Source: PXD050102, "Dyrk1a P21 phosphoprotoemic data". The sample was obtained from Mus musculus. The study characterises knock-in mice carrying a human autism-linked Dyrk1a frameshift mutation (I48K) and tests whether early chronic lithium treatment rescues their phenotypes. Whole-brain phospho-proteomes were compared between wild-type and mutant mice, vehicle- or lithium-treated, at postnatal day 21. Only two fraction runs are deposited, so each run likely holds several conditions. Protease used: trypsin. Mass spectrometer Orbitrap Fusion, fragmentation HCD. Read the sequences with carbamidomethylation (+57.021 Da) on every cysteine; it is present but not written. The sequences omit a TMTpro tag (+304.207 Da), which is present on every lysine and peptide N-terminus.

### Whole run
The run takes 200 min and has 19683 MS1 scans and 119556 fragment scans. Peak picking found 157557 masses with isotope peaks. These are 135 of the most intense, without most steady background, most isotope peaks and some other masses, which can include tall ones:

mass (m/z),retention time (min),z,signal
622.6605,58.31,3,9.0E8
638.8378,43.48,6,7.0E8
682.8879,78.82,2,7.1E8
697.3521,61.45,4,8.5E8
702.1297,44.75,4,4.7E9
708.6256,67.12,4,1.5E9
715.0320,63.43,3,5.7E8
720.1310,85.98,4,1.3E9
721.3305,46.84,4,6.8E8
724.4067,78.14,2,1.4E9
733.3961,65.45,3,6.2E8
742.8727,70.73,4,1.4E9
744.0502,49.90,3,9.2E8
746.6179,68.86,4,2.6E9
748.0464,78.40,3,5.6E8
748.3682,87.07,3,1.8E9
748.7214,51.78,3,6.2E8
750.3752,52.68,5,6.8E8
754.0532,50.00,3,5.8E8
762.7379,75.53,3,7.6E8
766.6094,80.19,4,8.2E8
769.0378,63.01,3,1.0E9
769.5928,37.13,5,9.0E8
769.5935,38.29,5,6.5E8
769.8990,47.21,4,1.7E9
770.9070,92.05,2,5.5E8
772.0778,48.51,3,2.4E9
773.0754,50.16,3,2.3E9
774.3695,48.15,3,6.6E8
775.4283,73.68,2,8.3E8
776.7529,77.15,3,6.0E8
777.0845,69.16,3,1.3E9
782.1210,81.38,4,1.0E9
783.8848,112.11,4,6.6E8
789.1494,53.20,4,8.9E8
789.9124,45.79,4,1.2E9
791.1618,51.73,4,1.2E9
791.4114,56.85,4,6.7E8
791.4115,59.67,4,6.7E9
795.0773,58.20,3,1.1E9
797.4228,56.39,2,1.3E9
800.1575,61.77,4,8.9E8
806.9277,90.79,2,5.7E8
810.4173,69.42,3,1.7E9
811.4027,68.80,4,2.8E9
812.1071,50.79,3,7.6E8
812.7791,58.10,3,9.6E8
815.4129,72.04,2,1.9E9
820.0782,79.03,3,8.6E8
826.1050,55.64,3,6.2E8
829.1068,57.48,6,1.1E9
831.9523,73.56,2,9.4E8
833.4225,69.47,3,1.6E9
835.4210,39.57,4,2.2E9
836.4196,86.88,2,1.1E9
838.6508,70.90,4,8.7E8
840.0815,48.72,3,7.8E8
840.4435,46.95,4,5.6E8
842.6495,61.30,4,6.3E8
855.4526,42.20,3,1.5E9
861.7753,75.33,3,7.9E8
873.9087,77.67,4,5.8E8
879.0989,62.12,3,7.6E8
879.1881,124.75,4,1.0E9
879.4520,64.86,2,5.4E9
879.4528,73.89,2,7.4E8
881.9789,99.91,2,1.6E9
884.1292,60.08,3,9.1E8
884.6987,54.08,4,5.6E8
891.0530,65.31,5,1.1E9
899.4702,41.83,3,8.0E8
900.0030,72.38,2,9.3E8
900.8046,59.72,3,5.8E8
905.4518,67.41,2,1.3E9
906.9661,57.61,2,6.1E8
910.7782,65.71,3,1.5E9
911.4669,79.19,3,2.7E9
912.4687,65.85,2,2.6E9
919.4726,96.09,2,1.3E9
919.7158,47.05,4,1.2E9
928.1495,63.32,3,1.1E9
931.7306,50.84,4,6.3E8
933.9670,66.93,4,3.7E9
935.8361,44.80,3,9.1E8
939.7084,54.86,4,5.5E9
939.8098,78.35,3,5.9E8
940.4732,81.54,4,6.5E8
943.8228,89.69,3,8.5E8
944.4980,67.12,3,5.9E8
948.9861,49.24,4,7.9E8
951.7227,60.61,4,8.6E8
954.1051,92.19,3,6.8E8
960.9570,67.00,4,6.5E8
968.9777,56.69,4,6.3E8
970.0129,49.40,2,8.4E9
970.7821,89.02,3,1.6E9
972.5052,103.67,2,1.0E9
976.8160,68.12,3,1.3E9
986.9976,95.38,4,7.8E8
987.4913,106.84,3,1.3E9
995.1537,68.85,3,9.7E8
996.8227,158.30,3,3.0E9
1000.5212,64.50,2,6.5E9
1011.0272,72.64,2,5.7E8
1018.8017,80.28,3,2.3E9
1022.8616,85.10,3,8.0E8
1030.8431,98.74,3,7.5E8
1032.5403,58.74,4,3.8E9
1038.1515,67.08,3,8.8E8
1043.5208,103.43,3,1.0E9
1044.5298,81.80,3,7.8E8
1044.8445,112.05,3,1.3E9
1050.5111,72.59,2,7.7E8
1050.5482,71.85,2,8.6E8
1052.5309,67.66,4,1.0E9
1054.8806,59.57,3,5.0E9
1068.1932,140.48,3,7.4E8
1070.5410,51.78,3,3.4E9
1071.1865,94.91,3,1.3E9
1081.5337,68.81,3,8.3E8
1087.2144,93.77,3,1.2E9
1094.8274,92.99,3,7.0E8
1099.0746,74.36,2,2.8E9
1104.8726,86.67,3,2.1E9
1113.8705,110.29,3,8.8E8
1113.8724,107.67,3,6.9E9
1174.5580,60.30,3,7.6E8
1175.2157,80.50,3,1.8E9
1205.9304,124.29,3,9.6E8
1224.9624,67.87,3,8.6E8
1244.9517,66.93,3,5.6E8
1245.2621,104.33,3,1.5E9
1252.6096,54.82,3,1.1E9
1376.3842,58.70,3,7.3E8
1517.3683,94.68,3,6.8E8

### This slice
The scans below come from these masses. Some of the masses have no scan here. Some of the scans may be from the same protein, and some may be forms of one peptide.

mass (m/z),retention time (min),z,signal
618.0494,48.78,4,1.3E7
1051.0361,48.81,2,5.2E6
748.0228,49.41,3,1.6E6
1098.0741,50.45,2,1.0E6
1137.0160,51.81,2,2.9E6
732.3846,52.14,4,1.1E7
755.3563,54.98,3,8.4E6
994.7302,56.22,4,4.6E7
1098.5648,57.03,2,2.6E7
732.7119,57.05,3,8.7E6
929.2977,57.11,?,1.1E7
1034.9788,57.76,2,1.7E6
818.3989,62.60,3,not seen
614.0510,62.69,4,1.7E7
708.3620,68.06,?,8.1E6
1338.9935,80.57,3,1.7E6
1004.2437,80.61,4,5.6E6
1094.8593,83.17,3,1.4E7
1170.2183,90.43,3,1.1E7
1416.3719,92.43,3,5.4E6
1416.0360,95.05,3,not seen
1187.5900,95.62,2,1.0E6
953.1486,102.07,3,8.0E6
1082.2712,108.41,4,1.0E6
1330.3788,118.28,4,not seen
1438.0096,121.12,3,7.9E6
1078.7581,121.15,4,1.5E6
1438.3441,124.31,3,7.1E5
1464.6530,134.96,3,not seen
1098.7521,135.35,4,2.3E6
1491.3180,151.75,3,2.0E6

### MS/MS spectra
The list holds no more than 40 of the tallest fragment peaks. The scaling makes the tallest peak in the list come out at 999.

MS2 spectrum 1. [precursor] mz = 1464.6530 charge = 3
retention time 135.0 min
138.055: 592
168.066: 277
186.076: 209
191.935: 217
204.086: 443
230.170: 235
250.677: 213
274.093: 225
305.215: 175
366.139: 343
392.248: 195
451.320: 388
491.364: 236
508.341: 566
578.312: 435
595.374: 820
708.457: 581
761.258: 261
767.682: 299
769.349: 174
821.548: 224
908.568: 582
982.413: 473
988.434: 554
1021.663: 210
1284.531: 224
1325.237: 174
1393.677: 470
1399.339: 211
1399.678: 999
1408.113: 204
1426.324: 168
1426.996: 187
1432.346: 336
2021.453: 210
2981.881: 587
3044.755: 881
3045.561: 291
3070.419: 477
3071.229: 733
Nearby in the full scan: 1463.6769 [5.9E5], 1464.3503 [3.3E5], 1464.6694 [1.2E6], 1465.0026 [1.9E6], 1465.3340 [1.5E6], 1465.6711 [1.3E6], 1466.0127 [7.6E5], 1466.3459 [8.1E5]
Matched peaks: 595.374 is y3; 908.568 is y6; 708.457 is y4; 508.341 is y2; 988.434 is b16++; 982.413 is b6; 578.312 is b3; 451.320 is y1; 1284.531 is b10; 821.548 is y5; 1021.663 is y7; 392.248 is b1; 305.215 is whole tag; 769.349 is b12++
Hits: {"SADECDGGSTPRPPEDSLSGDS[Phospho]DVDTAS[Phospho]TISLLSGK": 0.10, "SADECDGGSTPRPPEDSLS[Phospho]GDSDVDTAS[Phospho]TISLLSGK": 0.10, "SADECDGGSTPRPPEDSLS[Phospho]GDS[Phospho]DVDTASTISLLSGK": 0.10, "SADECDGGSTPRPPEDSLSGDSDVDT[Phospho]AS[Phospho]TISLLSGK": 0.05}
Same sequence; the site is what is uncertain.
Protein: Centrosomal protein of 170 kDa protein B (Cep170b, Q80U49), if the peptide is right

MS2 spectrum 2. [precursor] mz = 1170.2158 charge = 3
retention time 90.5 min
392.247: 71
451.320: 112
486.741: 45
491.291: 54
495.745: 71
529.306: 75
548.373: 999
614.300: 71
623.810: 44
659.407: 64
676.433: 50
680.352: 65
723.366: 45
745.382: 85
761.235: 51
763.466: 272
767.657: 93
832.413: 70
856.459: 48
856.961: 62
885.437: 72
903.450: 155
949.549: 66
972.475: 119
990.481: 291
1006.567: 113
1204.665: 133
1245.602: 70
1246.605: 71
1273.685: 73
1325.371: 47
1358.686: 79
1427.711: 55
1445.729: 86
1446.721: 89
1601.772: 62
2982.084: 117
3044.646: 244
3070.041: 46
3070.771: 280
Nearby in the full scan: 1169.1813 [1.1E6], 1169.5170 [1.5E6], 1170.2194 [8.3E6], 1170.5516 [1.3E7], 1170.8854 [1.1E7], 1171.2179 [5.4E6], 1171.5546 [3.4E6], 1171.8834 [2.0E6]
Matched peaks: 548.373 is y2; 990.481 is b7; 763.466 is y4; 903.450 is b6; 1204.665 is y8; 972.475 is b7-H2O; 1006.567 is y6; 451.320 is y1; 1446.721 is b12 isotope; 1445.729 is b12; 745.382 is b4; 1358.686 is b11; 529.306 is b2; 1273.685 is y9-H3PO4; 885.437 is b6-H2O; 1246.605 is b10 isotope; 392.247 is b1; 614.300 is b10-H2O++; 495.745 is b7++; 1245.602 is b10; 832.413 is b5; 949.549 is y5; 659.407 is y3-NH3; 856.961 is y13-H3PO4++ isotope; 1601.772 is b14-H3PO4; 1427.711 is b12-H2O; 676.433 is y3; 856.459 is y13-H3PO4++; 723.366 is b12++; 486.741 is b7-H2O++
Hits: {"SHSESASPSALSSS[Phospho]PNNLS[Phospho]PTGWSQPK": 0.90, "SHSESASPSALSS[Phospho]SPNNLS[Phospho]PTGWSQPK": 0.10}
Same sequence; the site is what is uncertain.
Protein: RAF proto-oncogene serine/threonine-protein kinase (Raf1, Q99N57)

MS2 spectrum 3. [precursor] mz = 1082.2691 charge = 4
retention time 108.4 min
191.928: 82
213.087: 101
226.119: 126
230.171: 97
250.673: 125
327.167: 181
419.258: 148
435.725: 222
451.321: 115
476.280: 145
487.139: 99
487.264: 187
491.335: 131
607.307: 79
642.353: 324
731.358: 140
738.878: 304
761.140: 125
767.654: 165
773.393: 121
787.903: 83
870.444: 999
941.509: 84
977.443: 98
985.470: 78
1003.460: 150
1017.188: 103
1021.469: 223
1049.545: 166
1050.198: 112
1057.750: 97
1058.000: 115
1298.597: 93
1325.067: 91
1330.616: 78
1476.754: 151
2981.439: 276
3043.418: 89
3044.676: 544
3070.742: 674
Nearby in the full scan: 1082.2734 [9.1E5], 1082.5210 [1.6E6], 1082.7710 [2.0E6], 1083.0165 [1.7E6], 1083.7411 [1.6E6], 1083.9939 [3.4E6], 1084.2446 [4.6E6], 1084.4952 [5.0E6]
Matched peaks: 870.444 is y10; 642.353 is b4-H3PO4; 738.878 is y16++; 1021.469 is b7-H2O; 435.725 is y10++; 487.264 is y5; 327.167 is TPQ internal; 1476.754 is y16; 419.258 is b1; 476.280 is b2; 226.119 is PQ internal; 773.393 is y9; 213.087 is PD internal; 941.509 is b7-H3PO4; 607.307 is PPTVPD internal; 985.470 is y11
Hits: {"NGPS[Phospho]PTTPQTPGPQKES[Phospho]PLS[Phospho]PPTVPDPGGATPGSAR": 0.35, "NGPS[Phospho]PTTPQT[Phospho]PGPQKESPLS[Phospho]PPTVPDPGGATPGSAR": 0.20, "NGPS[Phospho]PTTPQT[Phospho]PGPQKES[Phospho]PLSPPTVPDPGGATPGSAR": 0.15, "NGPS[Phospho]PTT[Phospho]PQTPGPQKESPLS[Phospho]PPTVPDPGGATPGSAR": 0.05}
Same sequence; the site is what is uncertain.
Protein: Centrosomal protein of 170 kDa protein B (Cep170b, Q80U49), if the peptide is right

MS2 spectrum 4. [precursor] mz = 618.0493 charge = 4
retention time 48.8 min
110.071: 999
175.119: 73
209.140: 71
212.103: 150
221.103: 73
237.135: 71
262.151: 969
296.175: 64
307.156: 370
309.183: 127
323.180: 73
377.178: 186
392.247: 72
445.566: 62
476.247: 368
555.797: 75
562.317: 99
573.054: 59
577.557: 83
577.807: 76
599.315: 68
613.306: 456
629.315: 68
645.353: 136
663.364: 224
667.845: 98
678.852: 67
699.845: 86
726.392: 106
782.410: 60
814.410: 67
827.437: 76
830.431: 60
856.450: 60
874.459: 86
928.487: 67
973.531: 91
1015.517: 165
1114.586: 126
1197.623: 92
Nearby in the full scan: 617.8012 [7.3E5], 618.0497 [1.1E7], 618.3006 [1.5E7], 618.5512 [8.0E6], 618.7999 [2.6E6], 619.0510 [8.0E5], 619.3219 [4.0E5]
Matched peaks: 110.071 is immonium H; 262.151 is y2; 613.306 is y5; 307.156 is y5++; 476.247 is y4; 663.364 is b4-H3PO4; 377.178 is y3; 1015.517 is y9; 212.103 is PN internal; 1114.586 is y10; 726.392 is y6; 562.317 is b3-H3PO4; 667.845 is y12-CH4SO++; 1197.623 is y11-CH4SO; 973.531 is b7-H3PO4; 699.845 is y12++; 874.459 is b6-H3PO4; 827.437 is y7; 555.797 is b8-H3PO4++; 175.119 is y1; 392.247 is b1; 237.135 is VH internal; 209.140 is VH-CO internal; 629.315 is b9-H3PO4++; 678.852 is b10-H3PO4++; 928.487 is y8
Hits: {"STS[Phospho]TPNVHM[Oxidation]VSTTLHVDSR": 0.40, "ST[Phospho]STPNVHM[Oxidation]VSTTLHVDSR": 0.30, "STST[Phospho]PNVHM[Oxidation]VSTTLHVDSR": 0.25}
Same sequence; the site is what is uncertain.
Protein: RAF proto-oncogene serine/threonine-protein kinase (Raf1, Q99N57)

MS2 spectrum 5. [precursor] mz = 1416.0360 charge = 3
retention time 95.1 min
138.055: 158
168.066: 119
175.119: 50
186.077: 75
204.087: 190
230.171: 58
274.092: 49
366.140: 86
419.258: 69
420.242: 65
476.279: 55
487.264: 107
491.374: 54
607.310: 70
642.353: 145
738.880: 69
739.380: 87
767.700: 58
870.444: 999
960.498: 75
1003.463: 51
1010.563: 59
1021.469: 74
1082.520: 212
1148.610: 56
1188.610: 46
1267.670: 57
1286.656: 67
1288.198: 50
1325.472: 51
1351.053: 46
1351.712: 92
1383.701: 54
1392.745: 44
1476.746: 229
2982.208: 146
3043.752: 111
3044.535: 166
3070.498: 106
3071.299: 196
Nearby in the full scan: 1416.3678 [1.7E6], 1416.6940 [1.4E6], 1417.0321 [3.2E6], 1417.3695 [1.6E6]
Matched peaks: 870.444 is y10; 1476.746 is y16; 1082.520 is y12; 642.353 is b4-H3PO4; 487.264 is y5; 739.380 is y16++ isotope; 1021.469 is b7-H2O; 607.310 is PPTVPD internal; 419.258 is b1; 738.880 is y16++; 1267.670 is b10-H3PO4; 476.279 is b2; 1383.701 is y25-H2O++; 175.119 is y1
Hits: {"NGPS[Phospho]PTTPQTPGPQKESPLS[Phospho]PPTVPDPGGATPGSAR": 0.55, "NGPS[Phospho]PTTPQTPGPQKES[Phospho]PLSPPTVPDPGGATPGSAR": 0.20, "NGPS[Phospho]PTT[Phospho]PQTPGPQKESPLSPPTVPDPGGATPGSAR": 0.05}
Same sequence; the site is what is uncertain.
Protein: Centrosomal protein of 170 kDa protein B (Cep170b, Q80U49), if the peptide is right

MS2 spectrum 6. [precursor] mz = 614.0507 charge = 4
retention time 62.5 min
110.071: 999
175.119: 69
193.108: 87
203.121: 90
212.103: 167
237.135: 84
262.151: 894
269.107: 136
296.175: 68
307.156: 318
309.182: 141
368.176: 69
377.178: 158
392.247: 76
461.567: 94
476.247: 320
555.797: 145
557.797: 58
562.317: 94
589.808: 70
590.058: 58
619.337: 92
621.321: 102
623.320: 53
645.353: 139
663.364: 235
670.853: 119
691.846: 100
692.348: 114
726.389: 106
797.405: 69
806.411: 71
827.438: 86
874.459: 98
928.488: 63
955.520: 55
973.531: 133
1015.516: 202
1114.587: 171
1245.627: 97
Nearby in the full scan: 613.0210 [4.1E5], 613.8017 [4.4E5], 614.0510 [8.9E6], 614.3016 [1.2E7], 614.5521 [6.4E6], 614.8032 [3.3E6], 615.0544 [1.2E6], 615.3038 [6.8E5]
Matched peaks: 110.071 is immonium H; 262.151 is y2; 476.247 is y4; 307.156 is y5++; 663.364 is b4-H3PO4; 1015.516 is y9; 1114.587 is y10; 212.103 is PN internal; 377.178 is y3; 555.797 is b8-H3PO4++; 269.107 is HM internal; 973.531 is b7-H3PO4; 670.853 is b10-H3PO4++; 692.348 is y12++ isotope; 726.389 is y6; 621.321 is b9-H3PO4++; 691.846 is y12++; 874.459 is b6-H3PO4; 1245.627 is y11; 461.567 is y12+++; 562.317 is b3-H3PO4; 827.438 is y7; 237.135 is VH internal; 392.247 is b1; 368.176 is VHM internal; 175.119 is y1; 928.488 is y8; 557.797 is y10++; 623.320 is y11++
Hits: {"STS[Phospho]TPNVHMVSTTLHVDSR": 0.45, "STST[Phospho]PNVHMVSTTLHVDSR": 0.25, "ST[Phospho]STPNVHMVSTTLHVDSR": 0.25}
Same sequence; the site is what is uncertain.
Protein: RAF proto-oncogene serine/threonine-protein kinase (Raf1, Q99N57)

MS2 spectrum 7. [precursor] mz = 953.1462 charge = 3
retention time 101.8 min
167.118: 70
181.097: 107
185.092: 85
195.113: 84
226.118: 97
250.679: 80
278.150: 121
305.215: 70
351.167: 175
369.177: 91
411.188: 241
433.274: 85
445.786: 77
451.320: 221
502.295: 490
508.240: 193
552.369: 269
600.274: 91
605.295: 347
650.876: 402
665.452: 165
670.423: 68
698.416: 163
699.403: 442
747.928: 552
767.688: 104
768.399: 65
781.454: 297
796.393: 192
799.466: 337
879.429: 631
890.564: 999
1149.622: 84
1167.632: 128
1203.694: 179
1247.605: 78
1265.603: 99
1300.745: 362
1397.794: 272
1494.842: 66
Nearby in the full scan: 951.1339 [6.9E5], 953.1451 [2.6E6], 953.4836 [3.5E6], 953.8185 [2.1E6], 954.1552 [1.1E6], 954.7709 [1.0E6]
Matched peaks: 890.564 is y5; 879.429 is b6-H2O; 747.928 is y11++; 502.295 is b3-H3PO4; 699.403 is y10++; 650.876 is y9++; 1300.745 is y9; 605.295 is PPPPTD internal; 799.466 is b6-H3PO4; 1397.794 is y10; 552.369 is y2; 411.188 is PPTD internal; 451.320 is y1; 508.240 is PPPTD internal; 796.393 is b5; 1203.694 is y8; 665.452 is y3; 698.416 is b5-H3PO4; 1265.603 is b10-H3PO4; 226.118 is PQ internal; 600.274 is b3; 433.274 is b2; 195.113 is PP internal; 445.786 is y5++; 305.215 is whole tag; 167.118 is PP-CO internal; 1494.842 is y11; 768.399 is a5
Hits: {"GAS[Phospho]PVTPS[Phospho]TTPPPPTDPQLTK": 0.45, "GAS[Phospho]PVTPSTT[Phospho]PPPPTDPQLTK": 0.25, "GAS[Phospho]PVT[Phospho]PSTTPPPPTDPQLTK": 0.15, "GAS[Phospho]PVTPST[Phospho]TPPPPTDPQLTK": 0.10}
Same sequence; the site is what is uncertain.
Protein: Centrosomal protein of 170 kDa protein B (Cep170b, Q80U49)

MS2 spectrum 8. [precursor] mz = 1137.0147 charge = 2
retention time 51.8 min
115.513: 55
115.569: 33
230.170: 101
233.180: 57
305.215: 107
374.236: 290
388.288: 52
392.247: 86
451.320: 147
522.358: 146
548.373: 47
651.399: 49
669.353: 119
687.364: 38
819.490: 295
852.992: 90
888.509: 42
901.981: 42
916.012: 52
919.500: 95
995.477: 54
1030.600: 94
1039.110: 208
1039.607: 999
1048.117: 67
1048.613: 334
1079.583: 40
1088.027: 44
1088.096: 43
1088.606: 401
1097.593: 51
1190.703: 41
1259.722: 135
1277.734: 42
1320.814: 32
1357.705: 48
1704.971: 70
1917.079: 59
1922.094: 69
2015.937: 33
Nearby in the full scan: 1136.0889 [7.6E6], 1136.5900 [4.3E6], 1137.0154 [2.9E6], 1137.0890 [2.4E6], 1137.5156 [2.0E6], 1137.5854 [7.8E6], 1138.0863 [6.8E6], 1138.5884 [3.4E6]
Matched peaks: 451.320 is y1; 522.358 is y2; 669.353 is b3; 305.215 is whole tag; 919.500 is y6-H3PO4; 392.247 is b1; 995.477 is b6; 1088.027 is precursor-H3PO4++
Hits: {"SYNPNDTCPAS[Phospho]CAK": 0.80, "SYNPNDT[Phospho]CPASCAK": 0.05}
Same sequence; the site is what is uncertain.
Protein: Tetraspanin-13 (Tspan13, Q9D8C2)

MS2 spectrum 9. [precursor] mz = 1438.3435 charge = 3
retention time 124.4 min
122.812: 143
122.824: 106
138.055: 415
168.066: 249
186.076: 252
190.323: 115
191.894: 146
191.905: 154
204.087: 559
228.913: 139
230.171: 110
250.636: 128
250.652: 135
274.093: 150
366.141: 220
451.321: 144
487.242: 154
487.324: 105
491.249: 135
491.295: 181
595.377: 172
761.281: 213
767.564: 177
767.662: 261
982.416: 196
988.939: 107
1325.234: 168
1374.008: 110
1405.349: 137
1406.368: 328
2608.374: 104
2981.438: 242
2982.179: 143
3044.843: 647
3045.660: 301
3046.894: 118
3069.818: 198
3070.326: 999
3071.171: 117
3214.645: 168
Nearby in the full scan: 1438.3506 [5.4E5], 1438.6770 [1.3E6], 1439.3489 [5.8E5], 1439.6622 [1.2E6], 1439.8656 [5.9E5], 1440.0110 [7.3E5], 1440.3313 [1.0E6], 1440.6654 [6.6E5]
Matched peaks: 982.416 is b6; 595.377 is y3; 451.321 is y1; 1405.349 is precursor-H3PO4+++
Hits: {"SADECDGGSTPRPPEDSLSGDSDVDTASTIS[Phospho]LLSGK selected as M+1": 0.15, "SADECDGGSTPRPPEDSLSGDSDVDTAS[Phospho]TISLLSGK selected as M+1": 0.10, "SADECDGGSTPRPPEDSLSGDS[Phospho]DVDTASTISLLSGK selected as M+1": 0.05, "SADECDGGSTPRPPEDSLSGDSDVDTAST[Phospho]ISLLSGK selected as M+1": 0.05}
Same sequence; the site is what is uncertain.
Protein: Centrosomal protein of 170 kDa protein B (Cep170b, Q80U49), if the peptide is right

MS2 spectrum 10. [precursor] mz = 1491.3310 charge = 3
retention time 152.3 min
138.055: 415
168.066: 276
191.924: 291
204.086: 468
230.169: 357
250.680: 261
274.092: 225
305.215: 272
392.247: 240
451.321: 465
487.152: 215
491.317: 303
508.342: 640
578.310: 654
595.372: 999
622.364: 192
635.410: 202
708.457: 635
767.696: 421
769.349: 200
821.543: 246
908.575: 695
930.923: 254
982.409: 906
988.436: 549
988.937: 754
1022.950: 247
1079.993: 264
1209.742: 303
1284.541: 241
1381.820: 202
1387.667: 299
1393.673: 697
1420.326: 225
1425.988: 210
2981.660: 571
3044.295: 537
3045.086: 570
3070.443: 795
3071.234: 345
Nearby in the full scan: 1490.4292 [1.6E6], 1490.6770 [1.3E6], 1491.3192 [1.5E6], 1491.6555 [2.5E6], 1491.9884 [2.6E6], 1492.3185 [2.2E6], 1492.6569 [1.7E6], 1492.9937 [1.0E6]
Matched peaks: 595.372 is y3; 982.409 is b6; 988.937 is b16++ isotope; 908.575 is y6; 578.310 is b3; 508.342 is y2; 708.457 is y4; 988.436 is b16++; 451.321 is y1; 491.317 is y2-NH3; 1209.742 is y9; 305.215 is whole tag; 930.923 is b15++; 1022.950 is b17-H3PO4++; 821.543 is y5; 1284.541 is b10; 392.247 is b1; 1381.820 is y11; 769.349 is b12++
Hits: {"SADECDGGSTPRPPEDS[Phospho]LS[Phospho]GDS[Phospho]DVDTASTISLLSGK": 0.85}
Protein: Centrosomal protein of 170 kDa protein B (Cep170b, Q80U49)

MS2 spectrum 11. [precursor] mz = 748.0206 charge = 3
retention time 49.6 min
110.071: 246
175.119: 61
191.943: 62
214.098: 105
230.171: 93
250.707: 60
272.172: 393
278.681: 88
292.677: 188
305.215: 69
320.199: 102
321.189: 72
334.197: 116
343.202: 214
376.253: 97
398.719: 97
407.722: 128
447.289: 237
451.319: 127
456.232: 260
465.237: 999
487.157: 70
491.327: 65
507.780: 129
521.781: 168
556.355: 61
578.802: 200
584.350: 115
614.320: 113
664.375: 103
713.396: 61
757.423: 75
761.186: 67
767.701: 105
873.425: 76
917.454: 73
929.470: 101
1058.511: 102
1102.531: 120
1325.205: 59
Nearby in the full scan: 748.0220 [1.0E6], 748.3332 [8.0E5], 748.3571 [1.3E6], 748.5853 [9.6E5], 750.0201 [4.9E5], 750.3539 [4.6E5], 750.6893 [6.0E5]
Matched peaks: 465.237 is b6++; 272.172 is y2; 456.232 is b6-H2O++; 110.071 is immonium H; 447.289 is b2; 343.202 is b4++; 578.802 is b8++; 292.677 is b3++; 521.781 is b7++; 407.722 is b5++; 1102.531 is y10-H3PO4; 334.197 is b4-H2O++; 584.350 is b3; 614.320 is b9++; 929.470 is b6; 376.253 is b1; 398.719 is b5-H2O++; 757.423 is y7-H3PO4; 917.454 is y8-H3PO4; 305.215 is whole tag; 556.355 is a3; 175.119 is y1
Hits: {"AAHTEDINACTLTTS[Phospho]PR": 0.85, "AAHTEDINACTLT[Phospho]TSPR": 0.05}
Same sequence; the site is what is uncertain.
Protein: RAF proto-oncogene serine/threonine-protein kinase (Raf1, Q99N57)

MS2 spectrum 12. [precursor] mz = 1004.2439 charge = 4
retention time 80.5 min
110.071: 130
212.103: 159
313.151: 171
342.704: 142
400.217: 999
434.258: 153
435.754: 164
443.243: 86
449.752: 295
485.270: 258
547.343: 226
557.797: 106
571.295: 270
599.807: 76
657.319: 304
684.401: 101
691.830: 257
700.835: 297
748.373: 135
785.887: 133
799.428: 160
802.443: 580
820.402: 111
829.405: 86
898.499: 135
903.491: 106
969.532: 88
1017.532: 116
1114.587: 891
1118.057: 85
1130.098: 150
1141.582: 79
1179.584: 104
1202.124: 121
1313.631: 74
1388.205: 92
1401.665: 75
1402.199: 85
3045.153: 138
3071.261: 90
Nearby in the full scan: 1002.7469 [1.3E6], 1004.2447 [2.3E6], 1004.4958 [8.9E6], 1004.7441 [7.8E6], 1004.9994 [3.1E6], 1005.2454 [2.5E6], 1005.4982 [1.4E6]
Matched peaks: 400.217 is b4++; 1114.587 is y11; 802.443 is y8; 657.319 is b10++; 700.835 is b11++; 449.752 is b5++; 571.295 is b8++; 485.270 is b6++; 691.830 is b11-H2O++; 547.343 is b2; 313.151 is PNT internal; 799.428 is b4; 212.103 is PN internal; 434.258 is b1; 1130.098 is y23-H3PO4++; 342.704 is b3++; 748.373 is b12-H2O++; 898.499 is b5; 785.887 is b13++; 110.071 is immonium H; 1202.124 is y25-H3PO4++; 1017.532 is y10; 820.402 is b14-H2O++; 557.797 is y11++; 903.491 is y9; 684.401 is b3; 1388.205 is y29-H3PO4++; 969.532 is b6; 443.243 is y9-H2O++; 829.405 is b14++; 1118.057 is b20-H3PO4++; 1141.582 is b8; 599.807 is b9++; 1313.631 is b10
Hits: {"EIHDVAGDGDSLGSPGPTRS[Phospho]PSLGNVPNTPASTISAR": 0.75, "EIHDVAGDGDSLGSPGPT[Phospho]RSPSLGNVPNTPASTISAR": 0.10, "EIHDVAGDGDSLGSPGPTRSPS[Phospho]LGNVPNTPASTISAR": 0.05, "EIHDVAGDGDSLGS[Phospho]PGPTRSPSLGNVPNTPASTISAR": 0.05}
Same sequence; the site is what is uncertain.
Protein: Centrosomal protein of 170 kDa protein B (Cep170b, Q80U49)

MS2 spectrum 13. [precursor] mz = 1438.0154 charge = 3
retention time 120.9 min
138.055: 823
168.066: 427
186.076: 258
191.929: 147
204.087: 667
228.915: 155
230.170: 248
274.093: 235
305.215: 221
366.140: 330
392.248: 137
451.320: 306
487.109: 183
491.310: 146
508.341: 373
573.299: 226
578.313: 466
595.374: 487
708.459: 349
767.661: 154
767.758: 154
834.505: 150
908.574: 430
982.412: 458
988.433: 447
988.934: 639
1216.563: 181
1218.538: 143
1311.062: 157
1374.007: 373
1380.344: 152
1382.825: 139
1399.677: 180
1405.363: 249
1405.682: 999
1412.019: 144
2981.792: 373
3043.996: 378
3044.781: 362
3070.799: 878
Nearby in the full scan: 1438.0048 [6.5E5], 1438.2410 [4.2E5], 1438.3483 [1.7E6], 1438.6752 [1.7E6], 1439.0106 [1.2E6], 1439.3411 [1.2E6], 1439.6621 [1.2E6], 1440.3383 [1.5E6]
Matched peaks: 988.934 is b16++ isotope; 595.374 is y3; 578.313 is b3; 982.412 is b6; 988.433 is b16++; 908.574 is y6; 508.341 is y2; 708.459 is y4; 451.320 is y1; 305.215 is whole tag; 491.310 is y2-NH3; 392.248 is b1
Hits: {"SADECDGGSTPRPPEDSLSGDSDVDTAS[Phospho]TISLLSGK": 0.25, "SADECDGGSTPRPPEDSLSGDS[Phospho]DVDTASTISLLSGK": 0.15, "SADECDGGSTPRPPEDSLSGDSDVDT[Phospho]ASTISLLSGK": 0.15, "SADECDGGSTPRPPEDSLS[Phospho]GDSDVDTASTISLLSGK": 0.15}
Same sequence; the site is what is uncertain.
Protein: Centrosomal protein of 170 kDa protein B (Cep170b, Q80U49), if the peptide is right

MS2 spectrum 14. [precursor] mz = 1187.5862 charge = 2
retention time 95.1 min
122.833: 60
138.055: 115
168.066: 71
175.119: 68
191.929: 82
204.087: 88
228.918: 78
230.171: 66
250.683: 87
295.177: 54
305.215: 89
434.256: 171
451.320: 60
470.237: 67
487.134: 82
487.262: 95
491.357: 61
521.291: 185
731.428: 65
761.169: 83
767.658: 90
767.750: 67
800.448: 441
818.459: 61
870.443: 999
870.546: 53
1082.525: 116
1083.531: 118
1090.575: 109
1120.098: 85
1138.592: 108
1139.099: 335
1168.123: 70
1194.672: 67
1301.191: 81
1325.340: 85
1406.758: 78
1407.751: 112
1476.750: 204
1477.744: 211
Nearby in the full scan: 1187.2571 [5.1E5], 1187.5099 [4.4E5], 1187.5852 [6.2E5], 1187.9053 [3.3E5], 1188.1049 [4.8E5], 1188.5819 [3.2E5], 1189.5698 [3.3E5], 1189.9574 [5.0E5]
Matched peaks: 870.443 is y10; 800.448 is b5-H3PO4; 1477.744 is y16 isotope; 1476.750 is y16; 521.291 is b2; 434.256 is b1; 1083.531 is y12 isotope; 1082.525 is y12; 1407.751 is b11-H3PO4 isotope; 1138.592 is precursor-H3PO4++; 487.262 is y5; 305.215 is whole tag; 1406.758 is b11-H3PO4; 175.119 is y1; 470.237 is y5-NH3; 1194.672 is b9-H3PO4; 731.428 is b4
Hits: {"ESPLS[Phospho]PPTVPDPGGATPGSAR": 0.85}
Protein: Centrosomal protein of 170 kDa protein B (Cep170b, Q80U49)

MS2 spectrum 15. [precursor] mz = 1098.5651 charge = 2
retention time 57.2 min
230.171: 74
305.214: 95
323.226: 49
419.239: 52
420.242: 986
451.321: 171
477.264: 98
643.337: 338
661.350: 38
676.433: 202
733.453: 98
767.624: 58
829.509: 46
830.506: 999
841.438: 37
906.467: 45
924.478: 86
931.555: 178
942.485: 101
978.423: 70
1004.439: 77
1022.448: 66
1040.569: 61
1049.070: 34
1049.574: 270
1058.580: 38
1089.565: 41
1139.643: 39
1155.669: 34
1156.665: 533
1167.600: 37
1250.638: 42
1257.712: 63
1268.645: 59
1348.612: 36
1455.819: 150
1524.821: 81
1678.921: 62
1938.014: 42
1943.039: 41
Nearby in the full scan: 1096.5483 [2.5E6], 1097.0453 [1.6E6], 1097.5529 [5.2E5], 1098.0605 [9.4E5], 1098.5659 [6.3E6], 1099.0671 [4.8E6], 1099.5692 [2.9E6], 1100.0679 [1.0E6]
Matched peaks: 830.506 is y5; 420.242 is b1; 1156.665 is y8; 643.337 is b4-H3PO4; 1049.574 is precursor-H3PO4++; 676.433 is y3; 931.555 is y6; 451.321 is y1; 1455.819 is y11; 942.485 is b7-H3PO4; 477.264 is b2; 733.453 is y4; 305.214 is whole tag; 1022.448 is b7-H2O; 1257.712 is y9; 1678.921 is y14-H3PO4; 1268.645 is b10-H3PO4; 1089.565 is precursor-H2O++; 1139.643 is y8-NH3; 841.438 is b6-H3PO4; 1167.600 is b9-H3PO4; 1348.612 is b10-H2O
Hits: {"N[Deamidated]GPS[Phospho]PTTPQTPGPQK": 0.90}
Protein: Centrosomal protein of 170 kDa protein B (Cep170b, Q80U49)

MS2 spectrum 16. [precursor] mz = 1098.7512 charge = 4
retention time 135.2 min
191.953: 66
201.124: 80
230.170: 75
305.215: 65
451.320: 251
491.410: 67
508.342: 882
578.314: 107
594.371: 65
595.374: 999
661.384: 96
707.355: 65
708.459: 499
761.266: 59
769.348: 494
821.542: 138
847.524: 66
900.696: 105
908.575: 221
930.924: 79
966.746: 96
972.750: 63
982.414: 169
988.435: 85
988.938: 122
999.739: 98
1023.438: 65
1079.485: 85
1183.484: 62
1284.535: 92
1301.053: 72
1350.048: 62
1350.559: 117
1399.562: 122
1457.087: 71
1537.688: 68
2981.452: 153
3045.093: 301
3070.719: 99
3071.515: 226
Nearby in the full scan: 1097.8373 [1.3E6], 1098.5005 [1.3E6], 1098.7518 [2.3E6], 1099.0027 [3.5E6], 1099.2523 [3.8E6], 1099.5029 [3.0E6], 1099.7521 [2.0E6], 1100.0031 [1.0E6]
Matched peaks: 595.374 is y3; 508.342 is y2; 708.459 is y4; 769.348 is b12++; 451.320 is y1; 908.575 is y6; 982.414 is b6; 821.542 is y5; 988.938 is b16++ isotope; 1350.559 is b23-H3PO4++ isotope; 578.314 is b3; 1284.535 is b10; 988.435 is b16++; 1079.485 is b18-H3PO4++; 201.124 is IS internal; 930.924 is b15++; 1457.087 is b25-H3PO4++; 1537.688 is b12; 305.215 is whole tag; 707.355 is b4; 1183.484 is b9; 1350.048 is b23-H3PO4++
Hits: {"SADECDGGSTPRPPEDS[Phospho]LS[Phospho]GDSDVDTASTISLLSGK": 0.40, "SADECDGGSTPRPPEDS[Phospho]LSGDS[Phospho]DVDTASTISLLSGK": 0.40, "SADECDGGSTPRPPEDSLS[Phospho]GDS[Phospho]DVDTASTISLLSGK": 0.15}
Same sequence; the site is what is uncertain.
Protein: Centrosomal protein of 170 kDa protein B (Cep170b, Q80U49)

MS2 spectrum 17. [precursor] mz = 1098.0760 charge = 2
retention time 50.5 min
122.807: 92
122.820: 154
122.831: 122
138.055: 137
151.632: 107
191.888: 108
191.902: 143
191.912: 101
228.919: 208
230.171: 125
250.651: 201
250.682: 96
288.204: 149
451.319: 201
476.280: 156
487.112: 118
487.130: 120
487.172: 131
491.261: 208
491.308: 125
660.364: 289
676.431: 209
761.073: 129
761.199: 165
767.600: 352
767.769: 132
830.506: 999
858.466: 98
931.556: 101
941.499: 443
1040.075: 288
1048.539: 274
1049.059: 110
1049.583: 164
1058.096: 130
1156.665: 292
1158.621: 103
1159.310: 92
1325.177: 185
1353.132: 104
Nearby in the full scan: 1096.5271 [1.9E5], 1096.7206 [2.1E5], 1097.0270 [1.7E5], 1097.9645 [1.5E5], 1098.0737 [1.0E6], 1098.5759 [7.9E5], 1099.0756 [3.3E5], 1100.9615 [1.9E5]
Relative to scan 15, the neutral mass is about 0.98 Da lighter. The peaks in common include that scan's y1, y3, y5, y6 and y8. Shifted by that mass: that scan's b2 to 476.280.
Matched peaks: 830.506 is y5; 941.499 is b7-H3PO4; 1156.665 is y8; 660.364 is b4; 676.431 is y3; 451.319 is y1; 476.280 is b2; 931.556 is y6; 858.466 is b6
Hits: {"NGPSPTT[Phospho]PQTPGPQK": 0.98}
Protein: Centrosomal protein of 170 kDa protein B (Cep170b, Q80U49)

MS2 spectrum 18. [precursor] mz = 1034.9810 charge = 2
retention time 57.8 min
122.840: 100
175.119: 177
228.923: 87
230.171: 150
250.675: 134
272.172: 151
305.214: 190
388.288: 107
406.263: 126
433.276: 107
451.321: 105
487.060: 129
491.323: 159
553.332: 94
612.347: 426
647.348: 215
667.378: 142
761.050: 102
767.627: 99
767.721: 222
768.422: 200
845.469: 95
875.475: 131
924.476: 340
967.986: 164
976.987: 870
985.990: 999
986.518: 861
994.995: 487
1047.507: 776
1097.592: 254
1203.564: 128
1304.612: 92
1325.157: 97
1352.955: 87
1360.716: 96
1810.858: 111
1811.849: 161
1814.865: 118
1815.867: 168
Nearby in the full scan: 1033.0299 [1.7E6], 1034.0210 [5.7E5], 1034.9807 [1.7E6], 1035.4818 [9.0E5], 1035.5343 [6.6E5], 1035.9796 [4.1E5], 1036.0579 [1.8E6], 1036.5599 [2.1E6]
Matched peaks: 985.990 is precursor-H3PO4++; 1047.507 is y10; 924.476 is b6-H3PO4; 647.348 is y6; 768.422 is b4; 305.214 is whole tag; 175.119 is y1; 667.378 is b3; 1203.564 is y12-H3PO4; 406.263 is b1; 553.332 is b2; 1304.612 is y13-H3PO4
Hits: {"TFNTSS[Phospho]PSSEGSLSQR": 0.75, "TFNTS[Phospho]SPSSEGSLSQR": 0.10}
Same sequence; the site is what is uncertain.
Protein: RAF proto-oncogene serine/threonine-protein kinase (Raf1, Q99N57)

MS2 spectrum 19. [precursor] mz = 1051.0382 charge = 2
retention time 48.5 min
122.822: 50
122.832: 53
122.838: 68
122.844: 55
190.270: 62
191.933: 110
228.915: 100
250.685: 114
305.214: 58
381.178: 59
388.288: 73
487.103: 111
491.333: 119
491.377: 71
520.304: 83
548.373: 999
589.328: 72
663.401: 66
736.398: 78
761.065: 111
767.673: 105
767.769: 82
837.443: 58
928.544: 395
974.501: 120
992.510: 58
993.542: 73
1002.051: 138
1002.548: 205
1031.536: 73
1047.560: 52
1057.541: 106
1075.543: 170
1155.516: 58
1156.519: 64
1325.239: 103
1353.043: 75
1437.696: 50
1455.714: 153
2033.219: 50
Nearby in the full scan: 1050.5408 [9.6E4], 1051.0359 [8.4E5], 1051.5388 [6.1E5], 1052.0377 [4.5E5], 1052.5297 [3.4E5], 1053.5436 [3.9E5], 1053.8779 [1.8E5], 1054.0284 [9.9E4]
Matched peaks: 548.373 is y2; 928.544 is y6; 1002.548 is precursor-H3PO4++ isotope; 1075.543 is b7-H3PO4; 1455.714 is b11-H3PO4; 1002.051 is precursor-H3PO4++; 974.501 is b6-H3PO4; 520.304 is b2; 736.398 is b4-H3PO4; 589.328 is b3-H3PO4; 663.401 is y3; 1156.519 is b7-NH3; 381.178 is PPAD internal; 1155.516 is b7-H2O; 305.214 is whole tag; 837.443 is b5-H3PO4
Hits: {"SQS[Phospho]FTHTPPADPK": 0.50, "SQSFTHT[Phospho]PPADPK": 0.40}
Same sequence; the site is what is uncertain.
Protein: Centrosomal protein of 170 kDa protein B (Cep170b, Q80U49)

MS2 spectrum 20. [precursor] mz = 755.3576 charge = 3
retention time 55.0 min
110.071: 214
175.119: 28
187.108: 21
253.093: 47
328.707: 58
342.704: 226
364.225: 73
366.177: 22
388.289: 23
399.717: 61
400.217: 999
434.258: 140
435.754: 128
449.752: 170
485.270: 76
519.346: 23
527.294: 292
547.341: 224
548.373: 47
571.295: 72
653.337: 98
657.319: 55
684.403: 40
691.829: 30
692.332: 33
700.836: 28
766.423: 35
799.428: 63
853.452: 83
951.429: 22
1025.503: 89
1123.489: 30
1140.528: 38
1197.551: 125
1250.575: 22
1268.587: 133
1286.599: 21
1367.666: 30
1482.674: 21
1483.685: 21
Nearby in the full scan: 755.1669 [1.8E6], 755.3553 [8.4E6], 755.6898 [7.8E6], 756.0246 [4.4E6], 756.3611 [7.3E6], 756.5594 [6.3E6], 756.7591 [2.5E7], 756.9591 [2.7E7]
Matched peaks: 400.217 is b4++; 527.294 is y5; 342.704 is b3++; 547.341 is b2; 110.071 is immonium H; 449.752 is b5++; 434.258 is b1; 1268.587 is y14-H3PO4; 1197.551 is y13-H3PO4; 653.337 is y7-H3PO4; 1025.503 is y11-H3PO4; 853.452 is y9-H3PO4; 485.270 is b6++; 571.295 is b8++; 799.428 is b4; 657.319 is b10++; 253.093 is HD internal; 684.403 is b3; 1140.528 is y12-H3PO4; 766.423 is y8-H3PO4; 692.332 is b11-H2O++ isotope; 691.829 is b11-H2O++; 1367.666 is y15-H3PO4; 1123.489 is y11; 700.836 is b11++; 175.119 is y1; 519.346 is a2; 366.177 is IHD internal; 951.429 is y9; 1483.685 is y16-H3PO4 isotope; 1482.674 is y16-H3PO4
Hits: {"EIHDVAGDGDSLGS[Phospho]PGPTR": 0.98}
Protein: Centrosomal protein of 170 kDa protein B (Cep170b, Q80U49)

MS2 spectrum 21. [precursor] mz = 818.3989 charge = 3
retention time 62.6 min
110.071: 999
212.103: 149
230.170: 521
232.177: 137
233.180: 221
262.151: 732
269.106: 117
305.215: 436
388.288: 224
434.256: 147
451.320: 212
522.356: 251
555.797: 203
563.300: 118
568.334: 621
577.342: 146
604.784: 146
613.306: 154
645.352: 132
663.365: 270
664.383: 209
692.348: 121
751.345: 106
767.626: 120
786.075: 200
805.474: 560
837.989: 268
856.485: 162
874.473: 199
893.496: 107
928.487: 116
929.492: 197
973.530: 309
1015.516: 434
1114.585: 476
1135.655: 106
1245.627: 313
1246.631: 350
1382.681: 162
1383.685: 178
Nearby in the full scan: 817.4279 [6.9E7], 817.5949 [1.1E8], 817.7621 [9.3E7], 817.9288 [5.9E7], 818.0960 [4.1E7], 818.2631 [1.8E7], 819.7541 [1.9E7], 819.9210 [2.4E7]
Matched peaks: 110.071 is immonium H; 262.151 is y2; 1114.585 is y10; 305.215 is whole tag; 1015.516 is y9; 1246.631 is y11 isotope; 1245.627 is y11; 973.530 is b7-H3PO4; 663.365 is b4-H3PO4; 555.797 is b8-H3PO4++; 1383.685 is y12 isotope; 1382.681 is y12; 613.306 is y5; 212.103 is PN internal; 604.784 is b8++; 269.106 is HM internal; 928.487 is y8
Hits: {"S[Phospho]TSTPNVHMVSTTLHVDSR": 0.35, "STST[Phospho]PNVHMVSTTLHVDSR": 0.35, "STS[Phospho]TPNVHMVSTTLHVDSR": 0.15, "ST[Phospho]STPNVHMVSTTLHVDSR": 0.10}
Same sequence; the site is what is uncertain.
Protein: RAF proto-oncogene serine/threonine-protein kinase (Raf1, Q99N57)

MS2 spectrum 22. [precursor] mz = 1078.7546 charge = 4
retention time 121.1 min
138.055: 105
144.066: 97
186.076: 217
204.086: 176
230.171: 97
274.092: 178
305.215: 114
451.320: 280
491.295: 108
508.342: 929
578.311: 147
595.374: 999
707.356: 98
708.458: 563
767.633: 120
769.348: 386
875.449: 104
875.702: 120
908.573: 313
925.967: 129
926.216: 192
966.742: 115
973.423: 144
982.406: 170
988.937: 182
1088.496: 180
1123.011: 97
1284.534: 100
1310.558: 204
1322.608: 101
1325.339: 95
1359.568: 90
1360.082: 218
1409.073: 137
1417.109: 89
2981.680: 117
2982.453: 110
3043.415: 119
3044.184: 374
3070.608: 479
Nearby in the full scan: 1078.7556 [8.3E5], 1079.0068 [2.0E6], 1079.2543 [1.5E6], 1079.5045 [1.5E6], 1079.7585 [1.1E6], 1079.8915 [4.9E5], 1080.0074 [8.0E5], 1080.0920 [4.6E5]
Matched peaks: 595.374 is y3; 508.342 is y2; 708.458 is y4; 769.348 is b12++; 908.573 is y6; 451.320 is y1; 1088.496 is b18++; 982.406 is b6; 578.311 is b3; 305.215 is whole tag; 1284.534 is b10; 707.356 is b4; 1123.011 is b19-H3PO4++; 1417.109 is b25-H3PO4++
Hits: {"SADECDGGSTPRPPEDSLS[Phospho]GDSDVDTASTISLLSGK": 0.40, "SADECDGGSTPRPPEDSLSGDS[Phospho]DVDTASTISLLSGK": 0.25, "SADECDGGSTPRPPEDS[Phospho]LSGDSDVDTASTISLLSGK": 0.10, "SADECDGGSTPRPPEDSLSGDSDVDTAS[Phospho]TISLLSGK": 0.05}
Same sequence; the site is what is uncertain.
Protein: Centrosomal protein of 170 kDa protein B (Cep170b, Q80U49)

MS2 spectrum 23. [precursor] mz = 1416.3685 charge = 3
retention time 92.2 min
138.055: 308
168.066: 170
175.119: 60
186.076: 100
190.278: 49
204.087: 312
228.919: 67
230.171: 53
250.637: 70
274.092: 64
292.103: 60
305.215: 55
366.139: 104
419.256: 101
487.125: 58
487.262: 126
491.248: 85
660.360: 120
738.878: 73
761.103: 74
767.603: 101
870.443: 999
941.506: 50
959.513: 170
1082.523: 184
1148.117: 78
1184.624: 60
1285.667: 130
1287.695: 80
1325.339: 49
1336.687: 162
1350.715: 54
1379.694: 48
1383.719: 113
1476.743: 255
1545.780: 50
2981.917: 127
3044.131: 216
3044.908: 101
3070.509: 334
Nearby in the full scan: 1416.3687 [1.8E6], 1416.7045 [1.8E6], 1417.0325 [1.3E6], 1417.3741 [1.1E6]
Matched peaks: 870.443 is y10; 1476.743 is y16; 1082.523 is y12; 959.513 is b7; 1336.687 is b20-H3PO4++; 1285.667 is b10; 487.262 is y5; 660.360 is b4; 419.256 is b1; 1148.117 is b17-H3PO4++; 738.878 is y16++; 1184.624 is b9; 175.119 is y1; 305.215 is whole tag; 1545.780 is y17-H3PO4; 941.506 is b7-H2O; 1379.694 is y15
Hits: {"NGPSPTTPQTPGPQKES[Phospho]PLS[Phospho]PPTVPDPGGATPGSAR selected as M+1": 0.85}
Protein: Centrosomal protein of 170 kDa protein B (Cep170b, Q80U49)

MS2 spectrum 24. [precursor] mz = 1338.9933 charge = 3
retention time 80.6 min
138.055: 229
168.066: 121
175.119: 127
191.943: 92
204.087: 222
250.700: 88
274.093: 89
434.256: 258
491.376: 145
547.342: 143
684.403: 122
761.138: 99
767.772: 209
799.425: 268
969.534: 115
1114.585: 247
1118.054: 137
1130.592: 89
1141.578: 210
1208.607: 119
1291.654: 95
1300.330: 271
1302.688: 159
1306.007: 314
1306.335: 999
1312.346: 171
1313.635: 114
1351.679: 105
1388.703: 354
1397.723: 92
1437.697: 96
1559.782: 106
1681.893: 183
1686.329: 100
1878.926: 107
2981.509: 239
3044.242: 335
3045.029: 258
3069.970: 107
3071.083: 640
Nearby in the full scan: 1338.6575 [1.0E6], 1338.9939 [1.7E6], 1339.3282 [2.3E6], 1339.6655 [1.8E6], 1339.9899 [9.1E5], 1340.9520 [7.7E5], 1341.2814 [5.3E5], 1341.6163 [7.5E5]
Against scan 20, the neutral mass is about 1750.91 Da heavier. Shared peaks include that scan's b1, b2, b3, b4 and y1.
Matched peaks: 1306.335 is precursor-H3PO4+++; 1388.703 is y29-H3PO4++; 799.425 is b4; 434.256 is b1; 1114.585 is y11; 1141.578 is b8; 1302.688 is y27-H3PO4++; 547.342 is b2; 1118.054 is b20-H3PO4++; 175.119 is y1; 684.403 is b3; 969.534 is b6; 1313.635 is b10; 1559.782 is y33-H3PO4++; 1351.679 is y27++; 1437.697 is y29++; 1130.592 is y23-H2O++
Hits: {"EIHDVAGDGDS[Phospho]LGSPGPTRSPSLGN[Deamidated]VPNTPASTISAR": 0.70, "EIHDVAGDGDSLGSPGPTRS[Phospho]PSLGNVPNTPASTISAR selected as M+1": 0.10}
Protein: Centrosomal protein of 170 kDa protein B (Cep170b, Q80U49)

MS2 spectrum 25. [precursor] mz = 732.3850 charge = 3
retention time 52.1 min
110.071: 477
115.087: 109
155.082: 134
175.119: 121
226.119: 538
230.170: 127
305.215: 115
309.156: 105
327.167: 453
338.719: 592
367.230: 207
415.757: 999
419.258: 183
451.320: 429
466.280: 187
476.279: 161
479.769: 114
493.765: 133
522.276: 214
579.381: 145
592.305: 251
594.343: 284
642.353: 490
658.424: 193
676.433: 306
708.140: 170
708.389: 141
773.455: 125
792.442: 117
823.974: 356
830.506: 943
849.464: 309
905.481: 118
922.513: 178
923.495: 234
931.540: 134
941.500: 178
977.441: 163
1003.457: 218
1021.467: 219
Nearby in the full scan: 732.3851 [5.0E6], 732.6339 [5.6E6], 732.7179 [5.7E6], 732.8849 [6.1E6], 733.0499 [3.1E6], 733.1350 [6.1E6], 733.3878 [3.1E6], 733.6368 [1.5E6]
Same neutral mass as scan 17, at another charge, but 2 min later. A modification may sit on another residue here, which would move the fragments between the two sites. Shared peaks include that scan's b2, y1, y3 and y5.
Matched peaks: 415.757 is y5++; 830.506 is y5; 338.719 is y3++; 226.119 is PQ internal; 642.353 is b4-H3PO4; 327.167 is TPQ internal; 451.320 is y1; 676.433 is y3; 1021.467 is b7-H2O; 367.230 is y4++; 658.424 is y3-H2O; 466.280 is y6++; 419.258 is b1; 941.500 is b7-H3PO4; 476.279 is b2; 579.381 is y2; 155.082 is GP internal; 305.215 is whole tag; 309.156 is TPQ-H2O internal
Hits: {"NGPS[Phospho]PTTPQTPGPQK": 0.95}
Protein: Centrosomal protein of 170 kDa protein B (Cep170b, Q80U49)

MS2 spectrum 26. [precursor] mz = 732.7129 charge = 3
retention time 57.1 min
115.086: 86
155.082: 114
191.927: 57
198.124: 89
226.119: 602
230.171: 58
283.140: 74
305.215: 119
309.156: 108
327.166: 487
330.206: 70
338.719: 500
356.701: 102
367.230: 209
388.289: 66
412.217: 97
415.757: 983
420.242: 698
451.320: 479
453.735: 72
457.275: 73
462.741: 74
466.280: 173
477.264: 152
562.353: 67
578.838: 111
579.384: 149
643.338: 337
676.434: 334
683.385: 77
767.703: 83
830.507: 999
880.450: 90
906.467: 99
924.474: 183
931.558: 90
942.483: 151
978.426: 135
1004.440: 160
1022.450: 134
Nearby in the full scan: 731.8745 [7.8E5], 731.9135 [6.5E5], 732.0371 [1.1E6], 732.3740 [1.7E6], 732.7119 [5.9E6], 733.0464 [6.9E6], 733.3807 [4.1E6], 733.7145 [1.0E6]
Same neutral mass as scan 15, at another charge and at about the same time. Recurring here: scan 15's b1, b2, y1, y3, y5 and y6.
Matched peaks: 830.507 is y5; 415.757 is y5++; 420.242 is b1; 226.119 is PQ internal; 338.719 is y3++; 327.166 is TPQ internal; 451.320 is y1; 643.338 is b4-H3PO4; 676.434 is y3; 367.230 is y4++; 466.280 is y6++; 477.264 is b2; 942.483 is b7-H3PO4; 579.384 is y2; 1022.450 is b7-H2O; 305.215 is whole tag; 155.082 is GP internal; 578.838 is y8++; 309.156 is TPQ-H2O internal; 931.558 is y6; 198.124 is PQ-CO internal; 283.140 is GPQ internal; 457.275 is y6-H2O++; 330.206 is y3-NH3++; 562.353 is y2-NH3
Hits: {"N[Deamidated]GPS[Phospho]PTTPQTPGPQK": 0.90}
Protein: Centrosomal protein of 170 kDa protein B (Cep170b, Q80U49)

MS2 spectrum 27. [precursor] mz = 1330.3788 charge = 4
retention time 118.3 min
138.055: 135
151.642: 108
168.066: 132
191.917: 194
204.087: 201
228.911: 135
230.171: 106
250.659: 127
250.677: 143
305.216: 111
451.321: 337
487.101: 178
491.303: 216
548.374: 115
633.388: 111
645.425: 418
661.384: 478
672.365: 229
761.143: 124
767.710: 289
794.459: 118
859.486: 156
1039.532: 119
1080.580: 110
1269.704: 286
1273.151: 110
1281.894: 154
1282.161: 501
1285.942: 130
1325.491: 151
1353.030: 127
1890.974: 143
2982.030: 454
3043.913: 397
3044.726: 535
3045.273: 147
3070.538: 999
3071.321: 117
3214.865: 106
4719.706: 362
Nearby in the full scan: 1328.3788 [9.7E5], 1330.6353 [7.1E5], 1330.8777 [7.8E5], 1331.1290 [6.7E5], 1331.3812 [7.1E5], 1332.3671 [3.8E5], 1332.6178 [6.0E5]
Matched peaks: nothing assigned
Hits: not identified

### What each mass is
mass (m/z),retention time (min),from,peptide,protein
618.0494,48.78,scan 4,STS[Phospho]TPNVHM[Oxidation]VSTTLHVDSR (site uncertain),Raf1
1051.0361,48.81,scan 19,SQS[Phospho]FTHTPPADPK (site uncertain),Cep170b
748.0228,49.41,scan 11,AAHTEDINACTLTTS[Phospho]PR (site uncertain),Raf1
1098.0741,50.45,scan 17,NGPSPTT[Phospho]PQTPGPQK,Cep170b
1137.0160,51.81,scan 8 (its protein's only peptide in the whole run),SYNPNDTCPAS[Phospho]CAK (site uncertain),Tspan13 (rests on one peptide)
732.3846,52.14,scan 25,NGPS[Phospho]PTTPQTPGPQK,Cep170b
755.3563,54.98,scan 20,EIHDVAGDGDSLGS[Phospho]PGPTR,Cep170b
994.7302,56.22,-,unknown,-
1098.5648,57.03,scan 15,N[Deamidated]GPS[Phospho]PTTPQTPGPQK,Cep170b
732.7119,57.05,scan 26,N[Deamidated]GPS[Phospho]PTTPQTPGPQK,Cep170b
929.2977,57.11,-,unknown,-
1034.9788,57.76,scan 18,TFNTSS[Phospho]PSSEGSLSQR (site uncertain),Raf1
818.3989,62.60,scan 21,S[Phospho]TSTPNVHMVSTTLHVDSR (site uncertain),Raf1
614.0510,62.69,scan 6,STS[Phospho]TPNVHMVSTTLHVDSR (site uncertain),Raf1
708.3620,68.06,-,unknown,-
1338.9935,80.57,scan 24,EIHDVAGDGDS[Phospho]LGSPGPTRSPSLGN[Deamidated]VPNTPASTISAR (modification uncertain),Cep170b
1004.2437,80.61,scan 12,EIHDVAGDGDSLGSPGPTRS[Phospho]PSLGNVPNTPASTISAR (site uncertain),Cep170b
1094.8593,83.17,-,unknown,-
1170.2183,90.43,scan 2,SHSESASPSALSSS[Phospho]PNNLS[Phospho]PTGWSQPK (site uncertain),Raf1
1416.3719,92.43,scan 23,NGPSPTTPQTPGPQKES[Phospho]PLS[Phospho]PPTVPDPGGATPGSAR selected as M+1,Cep170b
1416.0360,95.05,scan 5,NGPS[Phospho]PTTPQTPGPQKESPLS[Phospho]PPTVPDPGGATPGSAR (uncertain),"Cep170b, if the peptide is right"
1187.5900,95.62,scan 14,ESPLS[Phospho]PPTVPDPGGATPGSAR,Cep170b
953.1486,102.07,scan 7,GAS[Phospho]PVTPS[Phospho]TTPPPPTDPQLTK (site uncertain),Cep170b
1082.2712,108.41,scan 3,NGPS[Phospho]PTTPQTPGPQKES[Phospho]PLS[Phospho]PPTVPDPGGATPGSAR (only a guess),"Cep170b, if the peptide is right"
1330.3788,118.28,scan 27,unknown,-
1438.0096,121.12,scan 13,SADECDGGSTPRPPEDSLSGDSDVDTAS[Phospho]TISLLSGK (only a guess),"Cep170b, if the peptide is right"
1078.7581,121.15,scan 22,SADECDGGSTPRPPEDSLS[Phospho]GDSDVDTASTISLLSGK (site uncertain),Cep170b
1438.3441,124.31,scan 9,SADECDGGSTPRPPEDSLSGDSDVDTASTIS[Phospho]LLSGK selected as M+1 (only a guess),"Cep170b, if the peptide is right"
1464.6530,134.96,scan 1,SADECDGGSTPRPPEDSLSGDS[Phospho]DVDTAS[Phospho]TISLLSGK (only a guess),"Cep170b, if the peptide is right"
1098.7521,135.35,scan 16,SADECDGGSTPRPPEDS[Phospho]LS[Phospho]GDSDVDTASTISLLSGK (site uncertain),Cep170b
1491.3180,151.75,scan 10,SADECDGGSTPRPPEDS[Phospho]LS[Phospho]GDS[Phospho]DVDTASTISLLSGK,Cep170b

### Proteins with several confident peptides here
- Scans 2, 4, 6, 11, 18 and 21: 4 peptides of RAF proto-oncogene serine/threonine-protein kinase (Raf1, Q99N57). These scans cover residues 239-254, 257-275, 283-309 and 628-644 of its 648 residues.
- Scans 7, 10, 12, 14, 15, 16, 17, 19, 20, 22, 23, 24, 25 and 26: 8 peptides of Centrosomal protein of 170 kDa protein B (Cep170b, Q80U49). These scans cover residues 419-431, 532-552, 926-997 and 1328-1364 of its 1574 residues. Scans 1, 3, 5, 9 and 13 may belong here too.